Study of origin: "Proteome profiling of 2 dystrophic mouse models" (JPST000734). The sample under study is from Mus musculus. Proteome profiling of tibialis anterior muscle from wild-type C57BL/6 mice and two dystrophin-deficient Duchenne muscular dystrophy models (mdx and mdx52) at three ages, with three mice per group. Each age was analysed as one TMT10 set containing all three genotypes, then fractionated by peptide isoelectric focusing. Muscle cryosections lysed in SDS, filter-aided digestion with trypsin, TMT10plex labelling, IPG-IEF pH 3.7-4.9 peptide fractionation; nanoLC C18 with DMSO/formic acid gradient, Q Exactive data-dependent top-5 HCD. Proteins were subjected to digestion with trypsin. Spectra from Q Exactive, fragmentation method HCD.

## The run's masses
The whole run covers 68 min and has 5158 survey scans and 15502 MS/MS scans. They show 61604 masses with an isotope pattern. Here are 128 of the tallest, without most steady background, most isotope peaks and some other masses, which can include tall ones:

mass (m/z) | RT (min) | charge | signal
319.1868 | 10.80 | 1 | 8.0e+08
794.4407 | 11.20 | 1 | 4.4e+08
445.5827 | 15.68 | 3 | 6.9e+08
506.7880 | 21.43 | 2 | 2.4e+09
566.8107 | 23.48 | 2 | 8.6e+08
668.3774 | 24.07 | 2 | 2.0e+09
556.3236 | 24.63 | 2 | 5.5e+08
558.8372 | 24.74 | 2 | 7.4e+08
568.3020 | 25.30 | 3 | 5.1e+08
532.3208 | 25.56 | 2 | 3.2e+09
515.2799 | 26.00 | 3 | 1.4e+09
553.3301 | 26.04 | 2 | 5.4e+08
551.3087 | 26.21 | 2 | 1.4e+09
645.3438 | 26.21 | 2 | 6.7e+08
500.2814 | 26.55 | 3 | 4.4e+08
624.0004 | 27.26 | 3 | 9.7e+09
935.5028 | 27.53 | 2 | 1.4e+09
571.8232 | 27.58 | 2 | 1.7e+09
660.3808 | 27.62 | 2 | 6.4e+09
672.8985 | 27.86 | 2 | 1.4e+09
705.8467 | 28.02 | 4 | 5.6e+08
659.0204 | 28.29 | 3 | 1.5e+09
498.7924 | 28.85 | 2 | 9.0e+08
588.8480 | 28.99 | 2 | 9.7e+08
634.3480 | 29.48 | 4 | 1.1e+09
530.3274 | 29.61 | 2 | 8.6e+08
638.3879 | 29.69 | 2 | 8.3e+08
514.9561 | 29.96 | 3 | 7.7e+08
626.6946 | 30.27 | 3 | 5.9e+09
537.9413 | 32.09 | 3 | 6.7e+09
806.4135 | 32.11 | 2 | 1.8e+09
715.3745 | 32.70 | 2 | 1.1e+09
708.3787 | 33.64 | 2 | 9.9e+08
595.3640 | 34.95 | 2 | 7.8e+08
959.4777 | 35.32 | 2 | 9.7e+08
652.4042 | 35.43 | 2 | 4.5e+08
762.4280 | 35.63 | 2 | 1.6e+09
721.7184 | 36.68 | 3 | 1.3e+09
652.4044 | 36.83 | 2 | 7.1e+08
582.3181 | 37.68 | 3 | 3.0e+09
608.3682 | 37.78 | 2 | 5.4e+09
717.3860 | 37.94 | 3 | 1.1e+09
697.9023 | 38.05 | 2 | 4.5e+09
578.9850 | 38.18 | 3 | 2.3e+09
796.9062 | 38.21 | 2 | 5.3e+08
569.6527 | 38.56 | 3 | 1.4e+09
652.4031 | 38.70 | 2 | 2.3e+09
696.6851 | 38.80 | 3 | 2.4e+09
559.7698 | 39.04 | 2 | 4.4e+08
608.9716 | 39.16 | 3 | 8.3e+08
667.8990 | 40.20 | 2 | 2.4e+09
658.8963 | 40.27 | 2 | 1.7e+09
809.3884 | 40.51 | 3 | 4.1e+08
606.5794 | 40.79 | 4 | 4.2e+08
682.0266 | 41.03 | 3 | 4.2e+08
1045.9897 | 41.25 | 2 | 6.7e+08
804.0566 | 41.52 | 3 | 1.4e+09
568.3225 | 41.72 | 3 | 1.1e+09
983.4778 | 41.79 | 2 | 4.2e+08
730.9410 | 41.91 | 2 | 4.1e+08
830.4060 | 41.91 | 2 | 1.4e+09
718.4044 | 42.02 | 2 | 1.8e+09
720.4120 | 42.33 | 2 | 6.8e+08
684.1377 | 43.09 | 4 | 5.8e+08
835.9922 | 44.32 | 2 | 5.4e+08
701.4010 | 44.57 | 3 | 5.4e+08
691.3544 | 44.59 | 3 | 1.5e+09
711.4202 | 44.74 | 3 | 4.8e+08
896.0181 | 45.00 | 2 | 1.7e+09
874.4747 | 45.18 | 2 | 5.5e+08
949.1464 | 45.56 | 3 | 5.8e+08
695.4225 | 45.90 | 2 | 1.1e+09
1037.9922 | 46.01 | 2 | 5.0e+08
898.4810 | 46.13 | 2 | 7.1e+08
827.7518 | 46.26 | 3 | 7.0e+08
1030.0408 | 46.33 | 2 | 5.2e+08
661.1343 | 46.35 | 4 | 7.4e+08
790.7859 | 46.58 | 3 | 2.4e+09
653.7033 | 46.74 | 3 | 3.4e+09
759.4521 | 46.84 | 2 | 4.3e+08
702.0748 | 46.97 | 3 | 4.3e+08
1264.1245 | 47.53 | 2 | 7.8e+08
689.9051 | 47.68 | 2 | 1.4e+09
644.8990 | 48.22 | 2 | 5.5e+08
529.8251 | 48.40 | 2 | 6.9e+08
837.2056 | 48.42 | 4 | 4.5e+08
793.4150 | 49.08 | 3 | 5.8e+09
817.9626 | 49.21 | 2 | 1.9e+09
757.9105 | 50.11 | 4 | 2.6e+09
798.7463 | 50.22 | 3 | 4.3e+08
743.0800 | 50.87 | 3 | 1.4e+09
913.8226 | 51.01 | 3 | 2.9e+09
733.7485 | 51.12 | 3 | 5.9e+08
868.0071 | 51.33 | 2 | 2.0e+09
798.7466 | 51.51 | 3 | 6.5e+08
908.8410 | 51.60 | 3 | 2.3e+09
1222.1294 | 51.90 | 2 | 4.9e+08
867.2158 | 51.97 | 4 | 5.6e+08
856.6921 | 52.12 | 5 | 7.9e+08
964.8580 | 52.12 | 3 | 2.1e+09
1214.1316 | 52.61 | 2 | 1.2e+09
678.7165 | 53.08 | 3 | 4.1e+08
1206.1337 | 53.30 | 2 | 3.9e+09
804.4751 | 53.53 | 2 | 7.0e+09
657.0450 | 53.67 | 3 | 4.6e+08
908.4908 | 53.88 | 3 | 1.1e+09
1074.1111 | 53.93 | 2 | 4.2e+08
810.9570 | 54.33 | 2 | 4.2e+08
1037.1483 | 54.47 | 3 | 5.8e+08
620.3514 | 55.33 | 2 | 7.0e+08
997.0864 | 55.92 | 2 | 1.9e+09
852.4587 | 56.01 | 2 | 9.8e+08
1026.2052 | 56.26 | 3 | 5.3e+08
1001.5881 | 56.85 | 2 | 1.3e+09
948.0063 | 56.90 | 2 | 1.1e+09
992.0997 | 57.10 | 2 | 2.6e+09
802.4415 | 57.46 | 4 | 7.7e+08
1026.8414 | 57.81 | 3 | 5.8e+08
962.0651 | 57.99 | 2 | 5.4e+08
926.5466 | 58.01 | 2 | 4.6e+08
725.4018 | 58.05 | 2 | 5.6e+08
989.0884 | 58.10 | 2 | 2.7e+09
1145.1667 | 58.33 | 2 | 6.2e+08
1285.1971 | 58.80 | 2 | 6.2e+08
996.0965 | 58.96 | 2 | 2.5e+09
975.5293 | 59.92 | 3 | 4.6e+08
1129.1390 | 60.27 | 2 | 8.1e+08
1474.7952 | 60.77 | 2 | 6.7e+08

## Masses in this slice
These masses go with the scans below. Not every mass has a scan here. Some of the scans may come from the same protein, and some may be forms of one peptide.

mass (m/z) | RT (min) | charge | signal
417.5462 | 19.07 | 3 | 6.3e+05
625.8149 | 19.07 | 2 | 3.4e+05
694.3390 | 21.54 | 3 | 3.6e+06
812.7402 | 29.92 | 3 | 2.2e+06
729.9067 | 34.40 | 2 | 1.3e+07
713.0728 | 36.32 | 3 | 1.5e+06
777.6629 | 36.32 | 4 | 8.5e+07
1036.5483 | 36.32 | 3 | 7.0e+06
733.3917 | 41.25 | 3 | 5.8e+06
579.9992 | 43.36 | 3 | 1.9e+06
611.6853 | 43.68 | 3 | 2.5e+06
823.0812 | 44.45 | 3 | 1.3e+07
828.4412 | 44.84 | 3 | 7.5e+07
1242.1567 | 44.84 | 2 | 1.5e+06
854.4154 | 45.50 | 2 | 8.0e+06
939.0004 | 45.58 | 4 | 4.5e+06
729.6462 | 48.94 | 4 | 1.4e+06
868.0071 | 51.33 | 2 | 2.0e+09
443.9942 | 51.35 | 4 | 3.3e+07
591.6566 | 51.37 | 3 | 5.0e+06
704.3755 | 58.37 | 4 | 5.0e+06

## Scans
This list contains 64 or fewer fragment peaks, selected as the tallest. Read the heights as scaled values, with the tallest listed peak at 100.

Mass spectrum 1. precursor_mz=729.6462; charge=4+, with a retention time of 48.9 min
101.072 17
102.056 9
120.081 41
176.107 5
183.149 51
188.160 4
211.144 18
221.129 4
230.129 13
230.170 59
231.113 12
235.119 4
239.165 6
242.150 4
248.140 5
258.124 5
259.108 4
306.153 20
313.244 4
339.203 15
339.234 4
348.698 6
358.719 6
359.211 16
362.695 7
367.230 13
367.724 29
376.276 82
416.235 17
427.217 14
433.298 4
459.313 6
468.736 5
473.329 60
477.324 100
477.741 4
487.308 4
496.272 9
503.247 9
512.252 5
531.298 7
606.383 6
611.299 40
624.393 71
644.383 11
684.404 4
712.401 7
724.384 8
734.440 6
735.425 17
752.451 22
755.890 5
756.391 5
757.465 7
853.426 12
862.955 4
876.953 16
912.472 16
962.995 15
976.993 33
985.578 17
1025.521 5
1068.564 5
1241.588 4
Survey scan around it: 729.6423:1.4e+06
Fragment assignments:
376.276 y1
477.324 y2
239.165 y2 2+
624.393 y3
752.451 y4
367.230 b1
496.272 b2
611.299 b3
306.153 b3 2+
724.384 b4
362.695 b4 2+
853.426 b5
427.217 b5 2+
477.741 b6 2+
1241.588 b9
755.890 b11 2+
876.953 b13 2+
912.472 b14 2+
976.993 b15 2+
1025.521 b16 2+
459.313 y2-H2O
606.383 y3-H2O
734.440 y4-H2O
735.425 y4-NH3
367.724 y4-H2O 2+
468.736 b6-H2O 2+
512.252 b7-H2O 2+
339.234 a1
183.149 int. PI-CO
211.144 int. PI
242.150 int. IQ
339.203 int. PIQ
101.072 imm. Q
102.056 imm. E
120.081 imm. F
230.170 tag ion
756.391 b11 2+ 13C
Best candidate: [TMT6plex]-HEDLETSAELRIEAEPIQFTK[TMT6plex] at M+1, 99%
From: Titin (Ttn, A2ASS6)

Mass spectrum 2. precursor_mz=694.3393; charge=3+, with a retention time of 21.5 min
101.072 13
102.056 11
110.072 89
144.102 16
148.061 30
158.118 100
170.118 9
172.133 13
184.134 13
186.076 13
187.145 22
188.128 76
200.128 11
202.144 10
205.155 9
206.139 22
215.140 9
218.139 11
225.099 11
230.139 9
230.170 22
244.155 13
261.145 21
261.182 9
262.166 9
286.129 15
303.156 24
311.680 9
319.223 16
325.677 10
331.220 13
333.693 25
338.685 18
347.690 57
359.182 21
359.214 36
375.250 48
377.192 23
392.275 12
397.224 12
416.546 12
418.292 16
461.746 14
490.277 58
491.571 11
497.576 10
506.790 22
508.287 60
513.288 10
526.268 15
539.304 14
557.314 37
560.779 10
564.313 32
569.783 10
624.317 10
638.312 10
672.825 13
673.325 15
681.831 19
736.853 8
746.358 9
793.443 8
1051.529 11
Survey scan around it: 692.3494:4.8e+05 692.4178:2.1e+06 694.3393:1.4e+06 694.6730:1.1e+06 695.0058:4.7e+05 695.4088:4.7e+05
Fragment assignments:
148.061 y1
261.145 y2
359.214 b1
557.314 b3
347.690 b4 2+
793.443 b5
397.224 b5 2+
461.746 b6 2+
1051.529 b7
526.268 b7 2+
569.783 b8 2+
638.312 b9 2+
681.831 b10 2+
539.304 b3-H2O
338.685 b4-H2O 2+
560.779 b8-H2O 2+
672.825 b10-H2O 2+
736.853 b11-H2O 2+
331.220 a1
101.072 imm. Q
102.056 imm. E
110.072 imm. H
230.170 tag ion
673.325 b10-H2O 2+ 13C
Best candidate: [TMT6plex]-EPTHVEESHSQQTTLE, 99%
From: Titin (Ttn, A2ASS6)

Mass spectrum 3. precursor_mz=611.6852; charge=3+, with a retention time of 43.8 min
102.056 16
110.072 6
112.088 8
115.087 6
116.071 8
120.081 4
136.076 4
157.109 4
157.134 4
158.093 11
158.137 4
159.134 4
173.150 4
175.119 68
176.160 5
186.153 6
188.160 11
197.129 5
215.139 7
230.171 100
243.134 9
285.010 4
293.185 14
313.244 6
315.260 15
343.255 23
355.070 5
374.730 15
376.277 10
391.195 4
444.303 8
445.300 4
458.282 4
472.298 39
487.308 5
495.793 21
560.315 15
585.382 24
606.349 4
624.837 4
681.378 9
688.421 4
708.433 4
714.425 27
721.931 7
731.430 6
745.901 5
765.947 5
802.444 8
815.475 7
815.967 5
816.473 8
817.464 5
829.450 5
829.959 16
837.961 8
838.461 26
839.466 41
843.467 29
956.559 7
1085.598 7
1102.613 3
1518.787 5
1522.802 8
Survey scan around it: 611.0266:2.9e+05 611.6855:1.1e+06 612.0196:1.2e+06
Fragment assignments:
175.119 y1
391.195 y3
374.730 y4 2+
495.793 y6 2+
560.315 y7 2+
624.837 y8 2+
681.378 y9 2+
745.901 y10 2+
343.255 b1
472.298 b2
585.382 b3
714.425 b4
843.467 b5
956.559 b6
1085.598 b7
721.931 b8 2+
157.109 y1-H2O
158.093 y1-NH3
731.430 y4-NH3
315.260 a1
444.303 a2
815.475 a5
215.139 int. EI-CO
243.134 int. EI
445.300 int. K[TMT6plex]S
487.308 int. EK[TMT6plex]
102.056 imm. E
112.088 imm. R-NH3
230.171 tag ion
816.473 a5 13C
Best candidate: [TMT6plex]-LEIEELEK[TMT6plex]SER, 99%
From: Titin (Ttn, A2ASS6)

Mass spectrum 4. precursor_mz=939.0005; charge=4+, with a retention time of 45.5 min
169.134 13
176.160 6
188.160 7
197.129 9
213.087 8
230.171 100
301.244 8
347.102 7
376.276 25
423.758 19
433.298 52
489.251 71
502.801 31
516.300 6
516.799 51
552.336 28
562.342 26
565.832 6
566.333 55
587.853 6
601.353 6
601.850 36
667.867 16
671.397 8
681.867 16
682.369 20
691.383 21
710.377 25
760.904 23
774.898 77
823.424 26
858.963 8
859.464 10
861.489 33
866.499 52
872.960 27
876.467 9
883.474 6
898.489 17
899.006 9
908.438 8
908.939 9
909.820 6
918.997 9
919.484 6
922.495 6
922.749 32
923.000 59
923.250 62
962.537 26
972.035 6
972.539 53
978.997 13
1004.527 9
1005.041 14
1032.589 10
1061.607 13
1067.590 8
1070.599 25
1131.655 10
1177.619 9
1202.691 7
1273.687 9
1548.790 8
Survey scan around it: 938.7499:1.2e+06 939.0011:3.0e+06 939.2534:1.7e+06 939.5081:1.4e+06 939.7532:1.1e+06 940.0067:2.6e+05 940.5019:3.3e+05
Fragment assignments:
376.276 y1
433.298 y2
562.342 y3
691.383 y4
861.489 y6
962.537 y7
1061.607 y8
489.251 b3
423.758 b4 2+
1032.589 b5
516.799 b5 2+
1131.655 b6
566.333 b6 2+
1202.691 b7
601.850 b7 2+
681.867 b8 2+
710.377 b9 2+
1548.790 b10
774.898 b10 2+
823.424 b11 2+
872.960 b12 2+
978.997 b14 2+
1273.687 y10-CH4SO
922.749 prec-CH4SO 4+
169.134 int. PV-CO
197.129 int. PV
213.087 int. PD
347.102 int. C[Carbamidomethyl]GE
671.397 int. PDTK[TMT6plex]
230.171 tag ion
682.369 b8 2+ 13C
923.000 prec-CH4SO 4+ 13C
923.250 prec-CH4SO 4+ 13C2
Best candidate: [TMT6plex]-GSDK[TMT6plex]WVAC[Carbamidomethyl]GEPVPDTK[TMT6plex]M[Oxidation]EVTGLEEGK[TMT6plex] at M+1, 98%
From: Titin (Ttn, A2ASS6)

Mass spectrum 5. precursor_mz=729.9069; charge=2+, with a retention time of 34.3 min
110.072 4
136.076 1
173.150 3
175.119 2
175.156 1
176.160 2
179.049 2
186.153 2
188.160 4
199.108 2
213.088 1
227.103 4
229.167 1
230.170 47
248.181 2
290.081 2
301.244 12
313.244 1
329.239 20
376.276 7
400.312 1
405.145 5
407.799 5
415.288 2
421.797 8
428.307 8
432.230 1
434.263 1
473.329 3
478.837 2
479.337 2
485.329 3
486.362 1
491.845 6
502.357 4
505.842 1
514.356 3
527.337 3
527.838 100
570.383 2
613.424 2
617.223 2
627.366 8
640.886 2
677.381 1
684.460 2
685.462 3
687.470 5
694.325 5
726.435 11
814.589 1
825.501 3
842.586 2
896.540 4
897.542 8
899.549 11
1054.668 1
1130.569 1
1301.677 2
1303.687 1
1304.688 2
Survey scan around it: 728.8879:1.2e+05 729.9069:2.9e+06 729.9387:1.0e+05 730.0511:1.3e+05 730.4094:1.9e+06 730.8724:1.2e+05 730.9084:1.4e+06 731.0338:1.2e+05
Fragment assignments:
179.049 y1
405.145 y3
617.223 y5
1130.569 y8
329.239 b1
428.307 b2
485.329 b3
842.586 b4
421.797 b4 2+
1054.668 b6
527.838 b6 2+
640.886 b8 2+
290.081 y2-H2O
301.244 a1
400.312 a2
814.589 a4
199.108 int. PE-CO
213.088 int. PD
227.103 int. PE
415.288 int. GK[TMT6plex]
514.356 int. VGK[TMT6plex]
627.366 int. GK[TMT6plex]PD
230.170 tag ion
Best candidate: [TMT6plex]-VVGK[TMT6plex]PDPEC[Carbamidomethyl], 95%
From: Titin (Ttn, A2ASS6)

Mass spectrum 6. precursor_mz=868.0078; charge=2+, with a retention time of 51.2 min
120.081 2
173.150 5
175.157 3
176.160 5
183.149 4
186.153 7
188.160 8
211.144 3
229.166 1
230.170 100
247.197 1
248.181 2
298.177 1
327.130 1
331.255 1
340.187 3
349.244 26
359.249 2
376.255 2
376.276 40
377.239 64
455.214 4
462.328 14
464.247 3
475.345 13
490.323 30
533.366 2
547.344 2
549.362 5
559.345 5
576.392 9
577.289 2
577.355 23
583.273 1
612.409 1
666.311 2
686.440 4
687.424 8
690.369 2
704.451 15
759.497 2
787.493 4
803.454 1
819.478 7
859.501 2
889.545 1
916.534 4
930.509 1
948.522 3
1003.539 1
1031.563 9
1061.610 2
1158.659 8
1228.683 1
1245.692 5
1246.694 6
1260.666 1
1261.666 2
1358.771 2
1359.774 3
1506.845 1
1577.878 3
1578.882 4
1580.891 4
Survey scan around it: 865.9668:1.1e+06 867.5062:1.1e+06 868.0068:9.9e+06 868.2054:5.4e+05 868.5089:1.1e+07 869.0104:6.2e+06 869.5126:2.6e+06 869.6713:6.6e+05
Fragment assignments:
376.276 y1
475.345 y2
576.392 y3
704.451 y4
819.478 y5
948.522 y6
1061.610 y7
1158.659 y8
1245.692 y9
1358.771 y10
377.239 b1
490.323 b2
577.355 b3
787.493 b5
916.534 b6
1031.563 b7
1260.666 b9
359.249 y1-NH3
686.440 y4-H2O
687.424 y4-NH3
930.509 y6-H2O
559.345 b3-H2O
349.244 a1
462.328 a2
549.362 a3
759.497 a5
859.501 prec-NH3 2+
183.149 int. PL-CO
211.144 int. PL
298.177 int. ISP
340.187 int. PLE
455.214 int. PLED
583.273 int. PLEDQ
120.081 imm. F
230.170 tag ion
1246.694 y9 13C
1261.666 b9 13C
1359.774 y10 13C
Best candidate: [TMT6plex]-FISPLEDQTVK[TMT6plex], 99%
From: Titin (Ttn, A2ASS6)

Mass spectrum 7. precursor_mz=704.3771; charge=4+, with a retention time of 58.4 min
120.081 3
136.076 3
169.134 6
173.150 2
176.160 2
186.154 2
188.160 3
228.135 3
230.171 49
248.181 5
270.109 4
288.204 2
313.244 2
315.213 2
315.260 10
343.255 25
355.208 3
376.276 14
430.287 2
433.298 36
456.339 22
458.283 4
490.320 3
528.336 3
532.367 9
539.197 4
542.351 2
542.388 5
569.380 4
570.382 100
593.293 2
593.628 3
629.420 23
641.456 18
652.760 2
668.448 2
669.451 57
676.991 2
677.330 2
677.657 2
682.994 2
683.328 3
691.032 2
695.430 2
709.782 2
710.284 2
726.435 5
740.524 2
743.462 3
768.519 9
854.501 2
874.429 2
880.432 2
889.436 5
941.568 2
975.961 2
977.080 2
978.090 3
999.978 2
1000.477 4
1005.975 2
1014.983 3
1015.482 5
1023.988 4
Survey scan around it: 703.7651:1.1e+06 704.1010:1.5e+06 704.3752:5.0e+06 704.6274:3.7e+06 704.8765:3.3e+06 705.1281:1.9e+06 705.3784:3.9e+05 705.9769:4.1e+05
Fragment assignments:
376.276 y1
433.298 y2
532.367 y3
629.420 y4
315.213 y4 2+
743.462 y5
889.436 y14 2+
1023.988 y17 2+
343.255 b1
456.339 b2
570.382 b3
669.451 b4
768.519 b5
726.435 y5-NH3
854.501 y6-NH3
880.432 y14-H2O 2+
1014.983 y17-H2O 2+
1015.482 y17-NH3 2+
315.260 a1
542.388 a3
641.456 a4
740.524 a5
228.135 int. IN
270.109 int. PGD
120.081 imm. F
136.076 imm. Y
230.171 tag ion
Best candidate: [TMT6plex]-IINVVPGDSGVYSFEVQNPVGK[TMT6plex] + a potassium ion in place of a proton (+37.956 Da) (site open), 90%
From: Titin (Ttn, A2ASS6)

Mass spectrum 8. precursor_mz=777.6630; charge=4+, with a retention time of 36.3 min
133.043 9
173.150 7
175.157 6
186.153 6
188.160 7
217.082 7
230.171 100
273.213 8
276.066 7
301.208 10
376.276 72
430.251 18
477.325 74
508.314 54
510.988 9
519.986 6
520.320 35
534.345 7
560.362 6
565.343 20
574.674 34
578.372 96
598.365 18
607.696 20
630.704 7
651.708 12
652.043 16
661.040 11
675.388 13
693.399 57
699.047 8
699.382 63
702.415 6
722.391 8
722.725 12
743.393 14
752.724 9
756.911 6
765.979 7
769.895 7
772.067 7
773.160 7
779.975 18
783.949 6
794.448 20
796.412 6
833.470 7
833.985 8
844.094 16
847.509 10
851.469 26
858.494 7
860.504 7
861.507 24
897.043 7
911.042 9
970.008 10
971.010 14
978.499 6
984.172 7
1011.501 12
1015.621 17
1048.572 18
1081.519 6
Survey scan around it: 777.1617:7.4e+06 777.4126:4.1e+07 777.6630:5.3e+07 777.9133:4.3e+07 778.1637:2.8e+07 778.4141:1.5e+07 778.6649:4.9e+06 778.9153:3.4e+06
Fragment assignments:
376.276 y1
477.325 y2
578.372 y3
693.399 y4
794.448 y5
851.469 y6
1011.501 y7
301.208 b1
430.251 b2
1015.621 b5
508.314 b5 2+
779.975 b8 2+
520.320 b8 3+
861.507 b9 2+
574.674 b9 3+
911.042 b10 2+
607.696 b10 3+
661.040 b11 3+
1048.572 b12 2+
699.382 b12 3+
752.724 b13 3+
560.362 y3-H2O
675.388 y4-H2O
273.213 a1
773.160 prec-NH3 4+
217.082 int. TD
276.066 int. C[Carbamidomethyl]D
133.043 imm. C(cam)
230.171 tag ion
Best candidate: [TMT6plex]-AELK[TMT6plex]DK[TMT6plex]GEYVC[Carbamidomethyl]DC[Carbamidomethyl]GTDTTK[TMT6plex] at M+1, 99%
From: Titin (Ttn, A2ASS6)

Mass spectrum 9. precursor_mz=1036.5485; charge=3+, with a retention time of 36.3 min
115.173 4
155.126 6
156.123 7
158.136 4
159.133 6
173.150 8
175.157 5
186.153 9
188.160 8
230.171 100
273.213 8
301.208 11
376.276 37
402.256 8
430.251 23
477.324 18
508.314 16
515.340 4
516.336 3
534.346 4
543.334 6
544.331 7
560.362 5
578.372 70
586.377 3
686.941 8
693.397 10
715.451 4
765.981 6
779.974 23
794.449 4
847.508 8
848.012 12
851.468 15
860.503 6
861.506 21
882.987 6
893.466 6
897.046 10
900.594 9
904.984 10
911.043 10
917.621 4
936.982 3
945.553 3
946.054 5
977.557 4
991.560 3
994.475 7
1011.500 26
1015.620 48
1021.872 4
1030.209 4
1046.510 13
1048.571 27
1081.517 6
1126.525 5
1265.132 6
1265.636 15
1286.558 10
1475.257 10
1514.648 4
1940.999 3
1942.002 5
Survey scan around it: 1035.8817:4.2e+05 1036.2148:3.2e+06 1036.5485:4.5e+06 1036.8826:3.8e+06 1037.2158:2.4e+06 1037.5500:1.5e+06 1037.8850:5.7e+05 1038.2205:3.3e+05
Fragment assignments:
376.276 y1
477.324 y2
578.372 y3
693.397 y4
794.449 y5
851.468 y6
1011.500 y7
1126.525 y8
1286.558 y9
1046.510 y14 2+
301.208 b1
430.251 b2
543.334 b3
900.594 b4
1015.620 b5
508.314 b5 2+
686.941 b6 2+
715.451 b7 2+
779.974 b8 2+
861.506 b9 2+
911.043 b10 2+
1048.571 b12 2+
1265.132 b16 2+
560.362 y3-H2O
994.475 y7-NH3
273.213 a1
402.256 a2
515.340 a3
1030.209 prec-H2O 3+
544.331 int. K[TMT6plex]GE
586.377 int. LK[TMT6plex]D
230.171 tag ion
1265.636 b16 2+ 13C
Best candidate: [TMT6plex]-AELK[TMT6plex]DK[TMT6plex]GEYVC[Carbamidomethyl]DC[Carbamidomethyl]GTDTTK[TMT6plex] at M+1, 99%
From: Titin (Ttn, A2ASS6)

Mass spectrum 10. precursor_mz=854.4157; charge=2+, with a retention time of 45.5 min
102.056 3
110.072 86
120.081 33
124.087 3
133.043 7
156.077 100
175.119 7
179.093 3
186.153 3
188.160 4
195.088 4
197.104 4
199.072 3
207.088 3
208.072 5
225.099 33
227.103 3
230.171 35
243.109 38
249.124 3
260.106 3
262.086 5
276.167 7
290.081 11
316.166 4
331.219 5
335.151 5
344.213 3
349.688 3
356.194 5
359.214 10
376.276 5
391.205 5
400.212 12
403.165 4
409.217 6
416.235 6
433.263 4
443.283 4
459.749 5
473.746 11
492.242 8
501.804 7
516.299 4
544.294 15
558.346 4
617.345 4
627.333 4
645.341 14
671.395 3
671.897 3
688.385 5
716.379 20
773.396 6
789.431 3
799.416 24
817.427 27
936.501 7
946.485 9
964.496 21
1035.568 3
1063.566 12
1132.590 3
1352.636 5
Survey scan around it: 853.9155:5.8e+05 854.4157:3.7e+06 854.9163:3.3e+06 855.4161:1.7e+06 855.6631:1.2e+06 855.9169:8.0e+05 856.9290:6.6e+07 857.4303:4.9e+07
Fragment assignments:
156.077 y1
243.109 y2
356.194 y3
359.214 b1
416.235 b2
544.294 b3
645.341 b4
716.379 b5
817.427 b6
964.496 b7
1063.566 b8
1352.636 b10
225.099 y2-H2O
627.333 b4-H2O
799.416 b6-H2O
946.485 b7-H2O
331.219 a1
516.299 a3
617.345 a4
688.385 a5
789.431 a6
936.501 a7
1035.568 a8
249.124 int. TF
260.106 int. VC[Carbamidomethyl]
262.086 int. C[Carbamidomethyl]E-CO
290.081 int. C[Carbamidomethyl]E
403.165 int. C[Carbamidomethyl]EL
102.056 imm. E
110.072 imm. H
120.081 imm. F
133.043 imm. C(cam)
230.171 tag ion
Best candidate: [TMT6plex]-EGQTATFVC[Carbamidomethyl]ELSH, 99%
From: Titin (Ttn, A2ASS6)

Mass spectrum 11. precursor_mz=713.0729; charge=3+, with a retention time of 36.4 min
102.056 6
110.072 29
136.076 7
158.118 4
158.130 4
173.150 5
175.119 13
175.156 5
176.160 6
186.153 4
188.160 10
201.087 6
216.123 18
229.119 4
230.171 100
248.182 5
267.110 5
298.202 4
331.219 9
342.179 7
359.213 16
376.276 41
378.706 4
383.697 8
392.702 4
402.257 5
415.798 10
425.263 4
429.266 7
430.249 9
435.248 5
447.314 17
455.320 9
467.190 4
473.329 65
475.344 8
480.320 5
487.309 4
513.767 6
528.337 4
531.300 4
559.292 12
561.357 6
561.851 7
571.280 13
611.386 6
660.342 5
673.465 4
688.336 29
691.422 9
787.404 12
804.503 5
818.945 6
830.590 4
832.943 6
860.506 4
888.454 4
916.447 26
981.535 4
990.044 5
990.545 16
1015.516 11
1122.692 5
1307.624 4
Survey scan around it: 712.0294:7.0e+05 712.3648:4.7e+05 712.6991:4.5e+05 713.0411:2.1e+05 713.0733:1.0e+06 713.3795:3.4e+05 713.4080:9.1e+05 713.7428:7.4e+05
Fragment assignments:
376.276 y1
473.329 y2
830.590 y3
415.798 y3 2+
480.320 y4 2+
1122.692 y5
561.851 y5 2+
611.386 y6 2+
359.213 b1
430.249 b2
559.292 b3
688.336 b4
787.404 b5
916.447 b6
1015.516 b7
1307.624 b9
832.943 b10 2+
455.320 y2-H2O
331.219 a1
402.257 a2
531.300 a3
660.342 a4
888.454 a6
201.087 int. AE
229.119 int. EV
487.309 int. EK[TMT6plex]
102.056 imm. E
136.076 imm. Y
230.171 tag ion
Best candidate: [TMT6plex]-EAEEVEVYEK[TMT6plex]PK[TMT6plex], 99%
From: Titin (Ttn, A2ASS6)

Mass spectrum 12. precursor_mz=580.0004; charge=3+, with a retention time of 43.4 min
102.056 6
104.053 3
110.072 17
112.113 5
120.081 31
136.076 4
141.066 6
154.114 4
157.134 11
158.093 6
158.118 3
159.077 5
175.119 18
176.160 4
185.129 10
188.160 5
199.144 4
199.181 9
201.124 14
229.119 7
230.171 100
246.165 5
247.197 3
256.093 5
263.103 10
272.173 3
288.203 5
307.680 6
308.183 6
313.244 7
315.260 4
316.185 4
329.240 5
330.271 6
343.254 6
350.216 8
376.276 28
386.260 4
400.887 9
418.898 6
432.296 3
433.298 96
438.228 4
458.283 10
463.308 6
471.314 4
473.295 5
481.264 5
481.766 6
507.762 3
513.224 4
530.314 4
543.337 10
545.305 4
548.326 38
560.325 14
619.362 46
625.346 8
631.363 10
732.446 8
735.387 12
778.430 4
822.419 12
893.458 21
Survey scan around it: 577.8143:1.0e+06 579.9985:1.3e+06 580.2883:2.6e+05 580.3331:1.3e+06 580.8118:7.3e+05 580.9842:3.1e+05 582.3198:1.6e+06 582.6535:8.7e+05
Fragment assignments:
376.276 y1
433.298 y2
548.326 y3
619.362 y4
732.446 y5
159.077 b2
631.363 b4
316.185 b4 2+
778.430 b5
893.458 b6
530.314 y3-H2O
141.066 b2-H2O
256.093 b3-H2O
438.228 b6-H2O 2+
157.134 int. IA-CO
185.129 int. IA
201.124 int. DI-CO
229.119 int. DI
263.103 int. FD
473.295 int. DK[TMT6plex]
560.325 int. SDK[TMT6plex]
735.387 int. DK[TMT6plex]FD
120.081 imm. F
230.171 tag ion
Best candidate: ASDK[TMT6plex]FDIIADGK[TMT6plex], 99%
From: Titin (Ttn, A2ASS6)

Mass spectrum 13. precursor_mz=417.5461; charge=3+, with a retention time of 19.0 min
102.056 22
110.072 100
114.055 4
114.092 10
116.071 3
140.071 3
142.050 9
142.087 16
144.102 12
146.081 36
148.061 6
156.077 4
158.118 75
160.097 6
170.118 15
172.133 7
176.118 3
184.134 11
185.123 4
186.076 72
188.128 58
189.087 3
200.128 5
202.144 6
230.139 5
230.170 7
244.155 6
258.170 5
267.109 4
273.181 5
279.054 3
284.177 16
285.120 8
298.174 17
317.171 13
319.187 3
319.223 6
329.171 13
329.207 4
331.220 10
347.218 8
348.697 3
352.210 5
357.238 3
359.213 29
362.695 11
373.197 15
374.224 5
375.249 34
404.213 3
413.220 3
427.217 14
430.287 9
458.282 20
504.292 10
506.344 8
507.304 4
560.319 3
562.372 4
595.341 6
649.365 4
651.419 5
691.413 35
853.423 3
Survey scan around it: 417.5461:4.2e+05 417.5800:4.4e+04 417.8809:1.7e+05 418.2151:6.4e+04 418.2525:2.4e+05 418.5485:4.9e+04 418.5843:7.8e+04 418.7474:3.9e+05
Fragment assignments:
148.061 y1
285.120 y2
359.213 b1
458.282 b2
595.341 b3
298.174 b3 2+
362.695 b4 2+
853.423 b5
427.217 b5 2+
267.109 y2-H2O
331.220 a1
430.287 a2
102.056 imm. E
110.072 imm. H
230.170 tag ion
Best candidate: [TMT6plex]-EVHEELHE, 99%
From: Titin (Ttn, A2ASS6)

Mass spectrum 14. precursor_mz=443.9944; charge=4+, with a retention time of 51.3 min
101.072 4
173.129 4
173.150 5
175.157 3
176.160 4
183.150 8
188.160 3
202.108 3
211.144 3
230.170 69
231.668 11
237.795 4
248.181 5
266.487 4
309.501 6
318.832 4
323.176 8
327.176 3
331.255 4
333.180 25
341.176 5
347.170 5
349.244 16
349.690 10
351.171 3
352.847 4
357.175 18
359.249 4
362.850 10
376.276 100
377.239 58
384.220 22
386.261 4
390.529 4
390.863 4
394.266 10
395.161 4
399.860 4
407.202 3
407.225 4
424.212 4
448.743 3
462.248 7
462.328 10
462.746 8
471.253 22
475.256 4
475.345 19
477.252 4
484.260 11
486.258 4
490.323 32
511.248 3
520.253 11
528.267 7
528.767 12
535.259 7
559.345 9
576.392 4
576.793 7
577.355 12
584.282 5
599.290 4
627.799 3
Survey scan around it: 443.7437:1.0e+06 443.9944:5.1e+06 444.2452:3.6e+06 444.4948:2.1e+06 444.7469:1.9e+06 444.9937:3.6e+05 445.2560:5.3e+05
Compared with scan 6, the neutral mass is about 37.95 Da heavier. Shared peaks include that scan's b1, b2, b3, y1, y2 and y3.
Fragment assignments:
376.276 y1
475.345 y2
576.392 y3
377.239 b1
490.323 b2
577.355 b3
359.249 y1-NH3
559.345 b3-H2O
349.244 a1
462.328 a2
101.072 imm. Q
230.170 tag ion
Best candidate: [TMT6plex]-FISPLEDQTVK[TMT6plex], carrying a calcium ion in place of two protons (+37.947 Da) at an undetermined site, 90%
From: Titin (Ttn, A2ASS6)

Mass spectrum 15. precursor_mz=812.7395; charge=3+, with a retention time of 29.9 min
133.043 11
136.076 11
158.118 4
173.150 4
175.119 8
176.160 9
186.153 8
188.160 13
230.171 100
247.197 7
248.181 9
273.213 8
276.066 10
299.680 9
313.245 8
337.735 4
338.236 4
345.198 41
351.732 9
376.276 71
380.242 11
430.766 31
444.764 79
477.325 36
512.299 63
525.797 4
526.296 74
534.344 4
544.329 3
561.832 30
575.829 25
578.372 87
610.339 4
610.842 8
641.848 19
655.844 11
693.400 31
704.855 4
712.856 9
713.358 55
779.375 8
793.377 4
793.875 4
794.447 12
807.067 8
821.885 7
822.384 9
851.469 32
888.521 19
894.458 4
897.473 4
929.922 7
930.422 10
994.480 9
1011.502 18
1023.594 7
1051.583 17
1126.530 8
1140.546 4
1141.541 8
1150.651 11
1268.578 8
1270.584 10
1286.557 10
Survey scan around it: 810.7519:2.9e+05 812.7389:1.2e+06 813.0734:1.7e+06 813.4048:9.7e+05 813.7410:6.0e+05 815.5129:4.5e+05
Fragment assignments:
376.276 y1
477.325 y2
578.372 y3
693.400 y4
794.447 y5
851.469 y6
1011.502 y7
1126.530 y8
1286.557 y9
345.198 b1
351.732 b2 2+
380.242 b3 2+
888.521 b4
444.764 b4 2+
1051.583 b5
526.296 b5 2+
1150.651 b6
575.829 b6 2+
655.844 b7 2+
713.358 b8 2+
793.377 b9 2+
821.885 b10 2+
929.922 b12 2+
994.480 y7-NH3
1023.594 a5
807.067 prec-NH3 3+
276.066 int. C[Carbamidomethyl]D
544.329 int. K[TMT6plex]GE
133.043 imm. C(cam)
136.076 imm. Y
230.171 tag ion
793.875 b9 2+ 13C
822.384 b10 2+ 13C
930.422 b12 2+ 13C
Best candidate: [TMT6plex]-DK[TMT6plex]GEYVC[Carbamidomethyl]DC[Carbamidomethyl]GTDTTK[TMT6plex], 99%
From: Titin (Ttn, A2ASS6)

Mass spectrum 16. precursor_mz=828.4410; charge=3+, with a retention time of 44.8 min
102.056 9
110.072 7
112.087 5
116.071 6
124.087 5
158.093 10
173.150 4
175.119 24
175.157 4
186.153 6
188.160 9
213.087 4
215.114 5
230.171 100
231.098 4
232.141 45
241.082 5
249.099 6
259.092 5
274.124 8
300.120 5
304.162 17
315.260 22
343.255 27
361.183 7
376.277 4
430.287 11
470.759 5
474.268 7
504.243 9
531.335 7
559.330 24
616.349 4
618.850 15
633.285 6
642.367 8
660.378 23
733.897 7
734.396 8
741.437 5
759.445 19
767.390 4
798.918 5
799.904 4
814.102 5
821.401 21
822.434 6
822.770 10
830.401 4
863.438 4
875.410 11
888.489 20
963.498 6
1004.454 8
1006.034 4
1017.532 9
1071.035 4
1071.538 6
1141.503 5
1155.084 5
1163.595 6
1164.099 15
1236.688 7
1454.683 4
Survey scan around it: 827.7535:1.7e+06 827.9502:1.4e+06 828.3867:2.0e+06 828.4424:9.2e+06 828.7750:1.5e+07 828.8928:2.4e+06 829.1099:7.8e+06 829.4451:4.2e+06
Fragment assignments:
175.119 y1
232.141 y2
361.183 y3
474.268 y4
1236.688 y9
618.850 y9 2+
733.897 y11 2+
1071.035 y17 2+
343.255 b1
430.287 b2
559.330 b3
660.378 b4
759.445 b5
888.489 b6
1017.532 b7
158.093 y1-NH3
215.114 y2-NH3
642.367 b4-H2O
741.437 b5-H2O
315.260 a1
531.335 a3
822.434 prec-H2O 3+
822.770 prec-NH3 3+
213.087 int. ET-H2O
231.098 int. ET
241.082 int. EE-H2O
259.092 int. EE
102.056 imm. E
112.087 imm. R-NH3
230.171 tag ion
734.396 y11 2+ 13C
1071.538 y17 2+ 13C
Best candidate: [TMT6plex]-LSETVEETEGNSFK[TMT6plex]LEGR, 99%
From: Titin (Ttn, A2ASS6)

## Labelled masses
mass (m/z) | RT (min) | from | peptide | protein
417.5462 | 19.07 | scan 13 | [TMT6plex]-EVHEELHE | Ttn
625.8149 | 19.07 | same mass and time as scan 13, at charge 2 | [TMT6plex]-EVHEELHE | Ttn
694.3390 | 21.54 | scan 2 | [TMT6plex]-EPTHVEESHSQQTTLE | Ttn
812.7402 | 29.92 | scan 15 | [TMT6plex]-DK[TMT6plex]GEYVC[Carbamidomethyl]DC[Carbamidomethyl]GTDTTK[TMT6plex] | Ttn
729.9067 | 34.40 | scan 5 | [TMT6plex]-VVGK[TMT6plex]PDPEC[Carbamidomethyl] | Ttn
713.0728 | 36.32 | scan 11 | [TMT6plex]-EAEEVEVYEK[TMT6plex]PK[TMT6plex] | Ttn
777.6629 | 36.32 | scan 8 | [TMT6plex]-AELK[TMT6plex]DK[TMT6plex]GEYVC[Carbamidomethyl]DC[Carbamidomethyl]GTDTTK[TMT6plex] at M+1 | Ttn
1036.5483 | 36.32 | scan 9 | [TMT6plex]-AELK[TMT6plex]DK[TMT6plex]GEYVC[Carbamidomethyl]DC[Carbamidomethyl]GTDTTK[TMT6plex] at M+1 | Ttn
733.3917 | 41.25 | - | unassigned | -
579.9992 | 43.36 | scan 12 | ASDK[TMT6plex]FDIIADGK[TMT6plex] | Ttn
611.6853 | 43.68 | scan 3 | [TMT6plex]-LEIEELEK[TMT6plex]SER | Ttn
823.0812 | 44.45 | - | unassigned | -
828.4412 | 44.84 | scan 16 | [TMT6plex]-LSETVEETEGNSFK[TMT6plex]LEGR | Ttn
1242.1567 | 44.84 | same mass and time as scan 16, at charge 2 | [TMT6plex]-LSETVEETEGNSFK[TMT6plex]LEGR | Ttn
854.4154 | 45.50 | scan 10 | [TMT6plex]-EGQTATFVC[Carbamidomethyl]ELSH | Ttn
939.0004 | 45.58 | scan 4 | [TMT6plex]-GSDK[TMT6plex]WVAC[Carbamidomethyl]GEPVPDTK[TMT6plex]M[Oxidation]EVTGLEEGK[TMT6plex] at M+1 | Ttn
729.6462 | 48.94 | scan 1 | [TMT6plex]-HEDLETSAELRIEAEPIQFTK[TMT6plex] at M+1 | Ttn
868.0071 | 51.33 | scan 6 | [TMT6plex]-FISPLEDQTVK[TMT6plex] | Ttn
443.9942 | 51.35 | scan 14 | [TMT6plex]-FISPLEDQTVK[TMT6plex] plus a calcium ion in place of two protons (+37.947 Da), site not determined | Ttn
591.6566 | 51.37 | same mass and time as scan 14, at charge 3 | [TMT6plex]-FISPLEDQTVK[TMT6plex], carrying a calcium ion in place of two protons (+37.947 Da) at an undetermined site | Ttn
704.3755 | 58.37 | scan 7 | [TMT6plex]-IINVVPGDSGVYSFEVQNPVGK[TMT6plex] + a potassium ion in place of a proton (+37.956 Da) (site open) | Ttn

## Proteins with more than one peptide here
- Scans 1, 2, 3, 4, 5, 6, 7, 8, 9, 10, 11, 12, 13, 14, 15 and 16: 14 peptides of Titin (Ttn, A2ASS6). These scans cover residues 720-735, 2107-2115, 8533-8554, 9143-9160, 9512-9522, 9706-9726, 10042-10049, 11360-11371, 13315-13326, 13365-13388, 13512-13530 and 15419-15444 of its 35213 residues.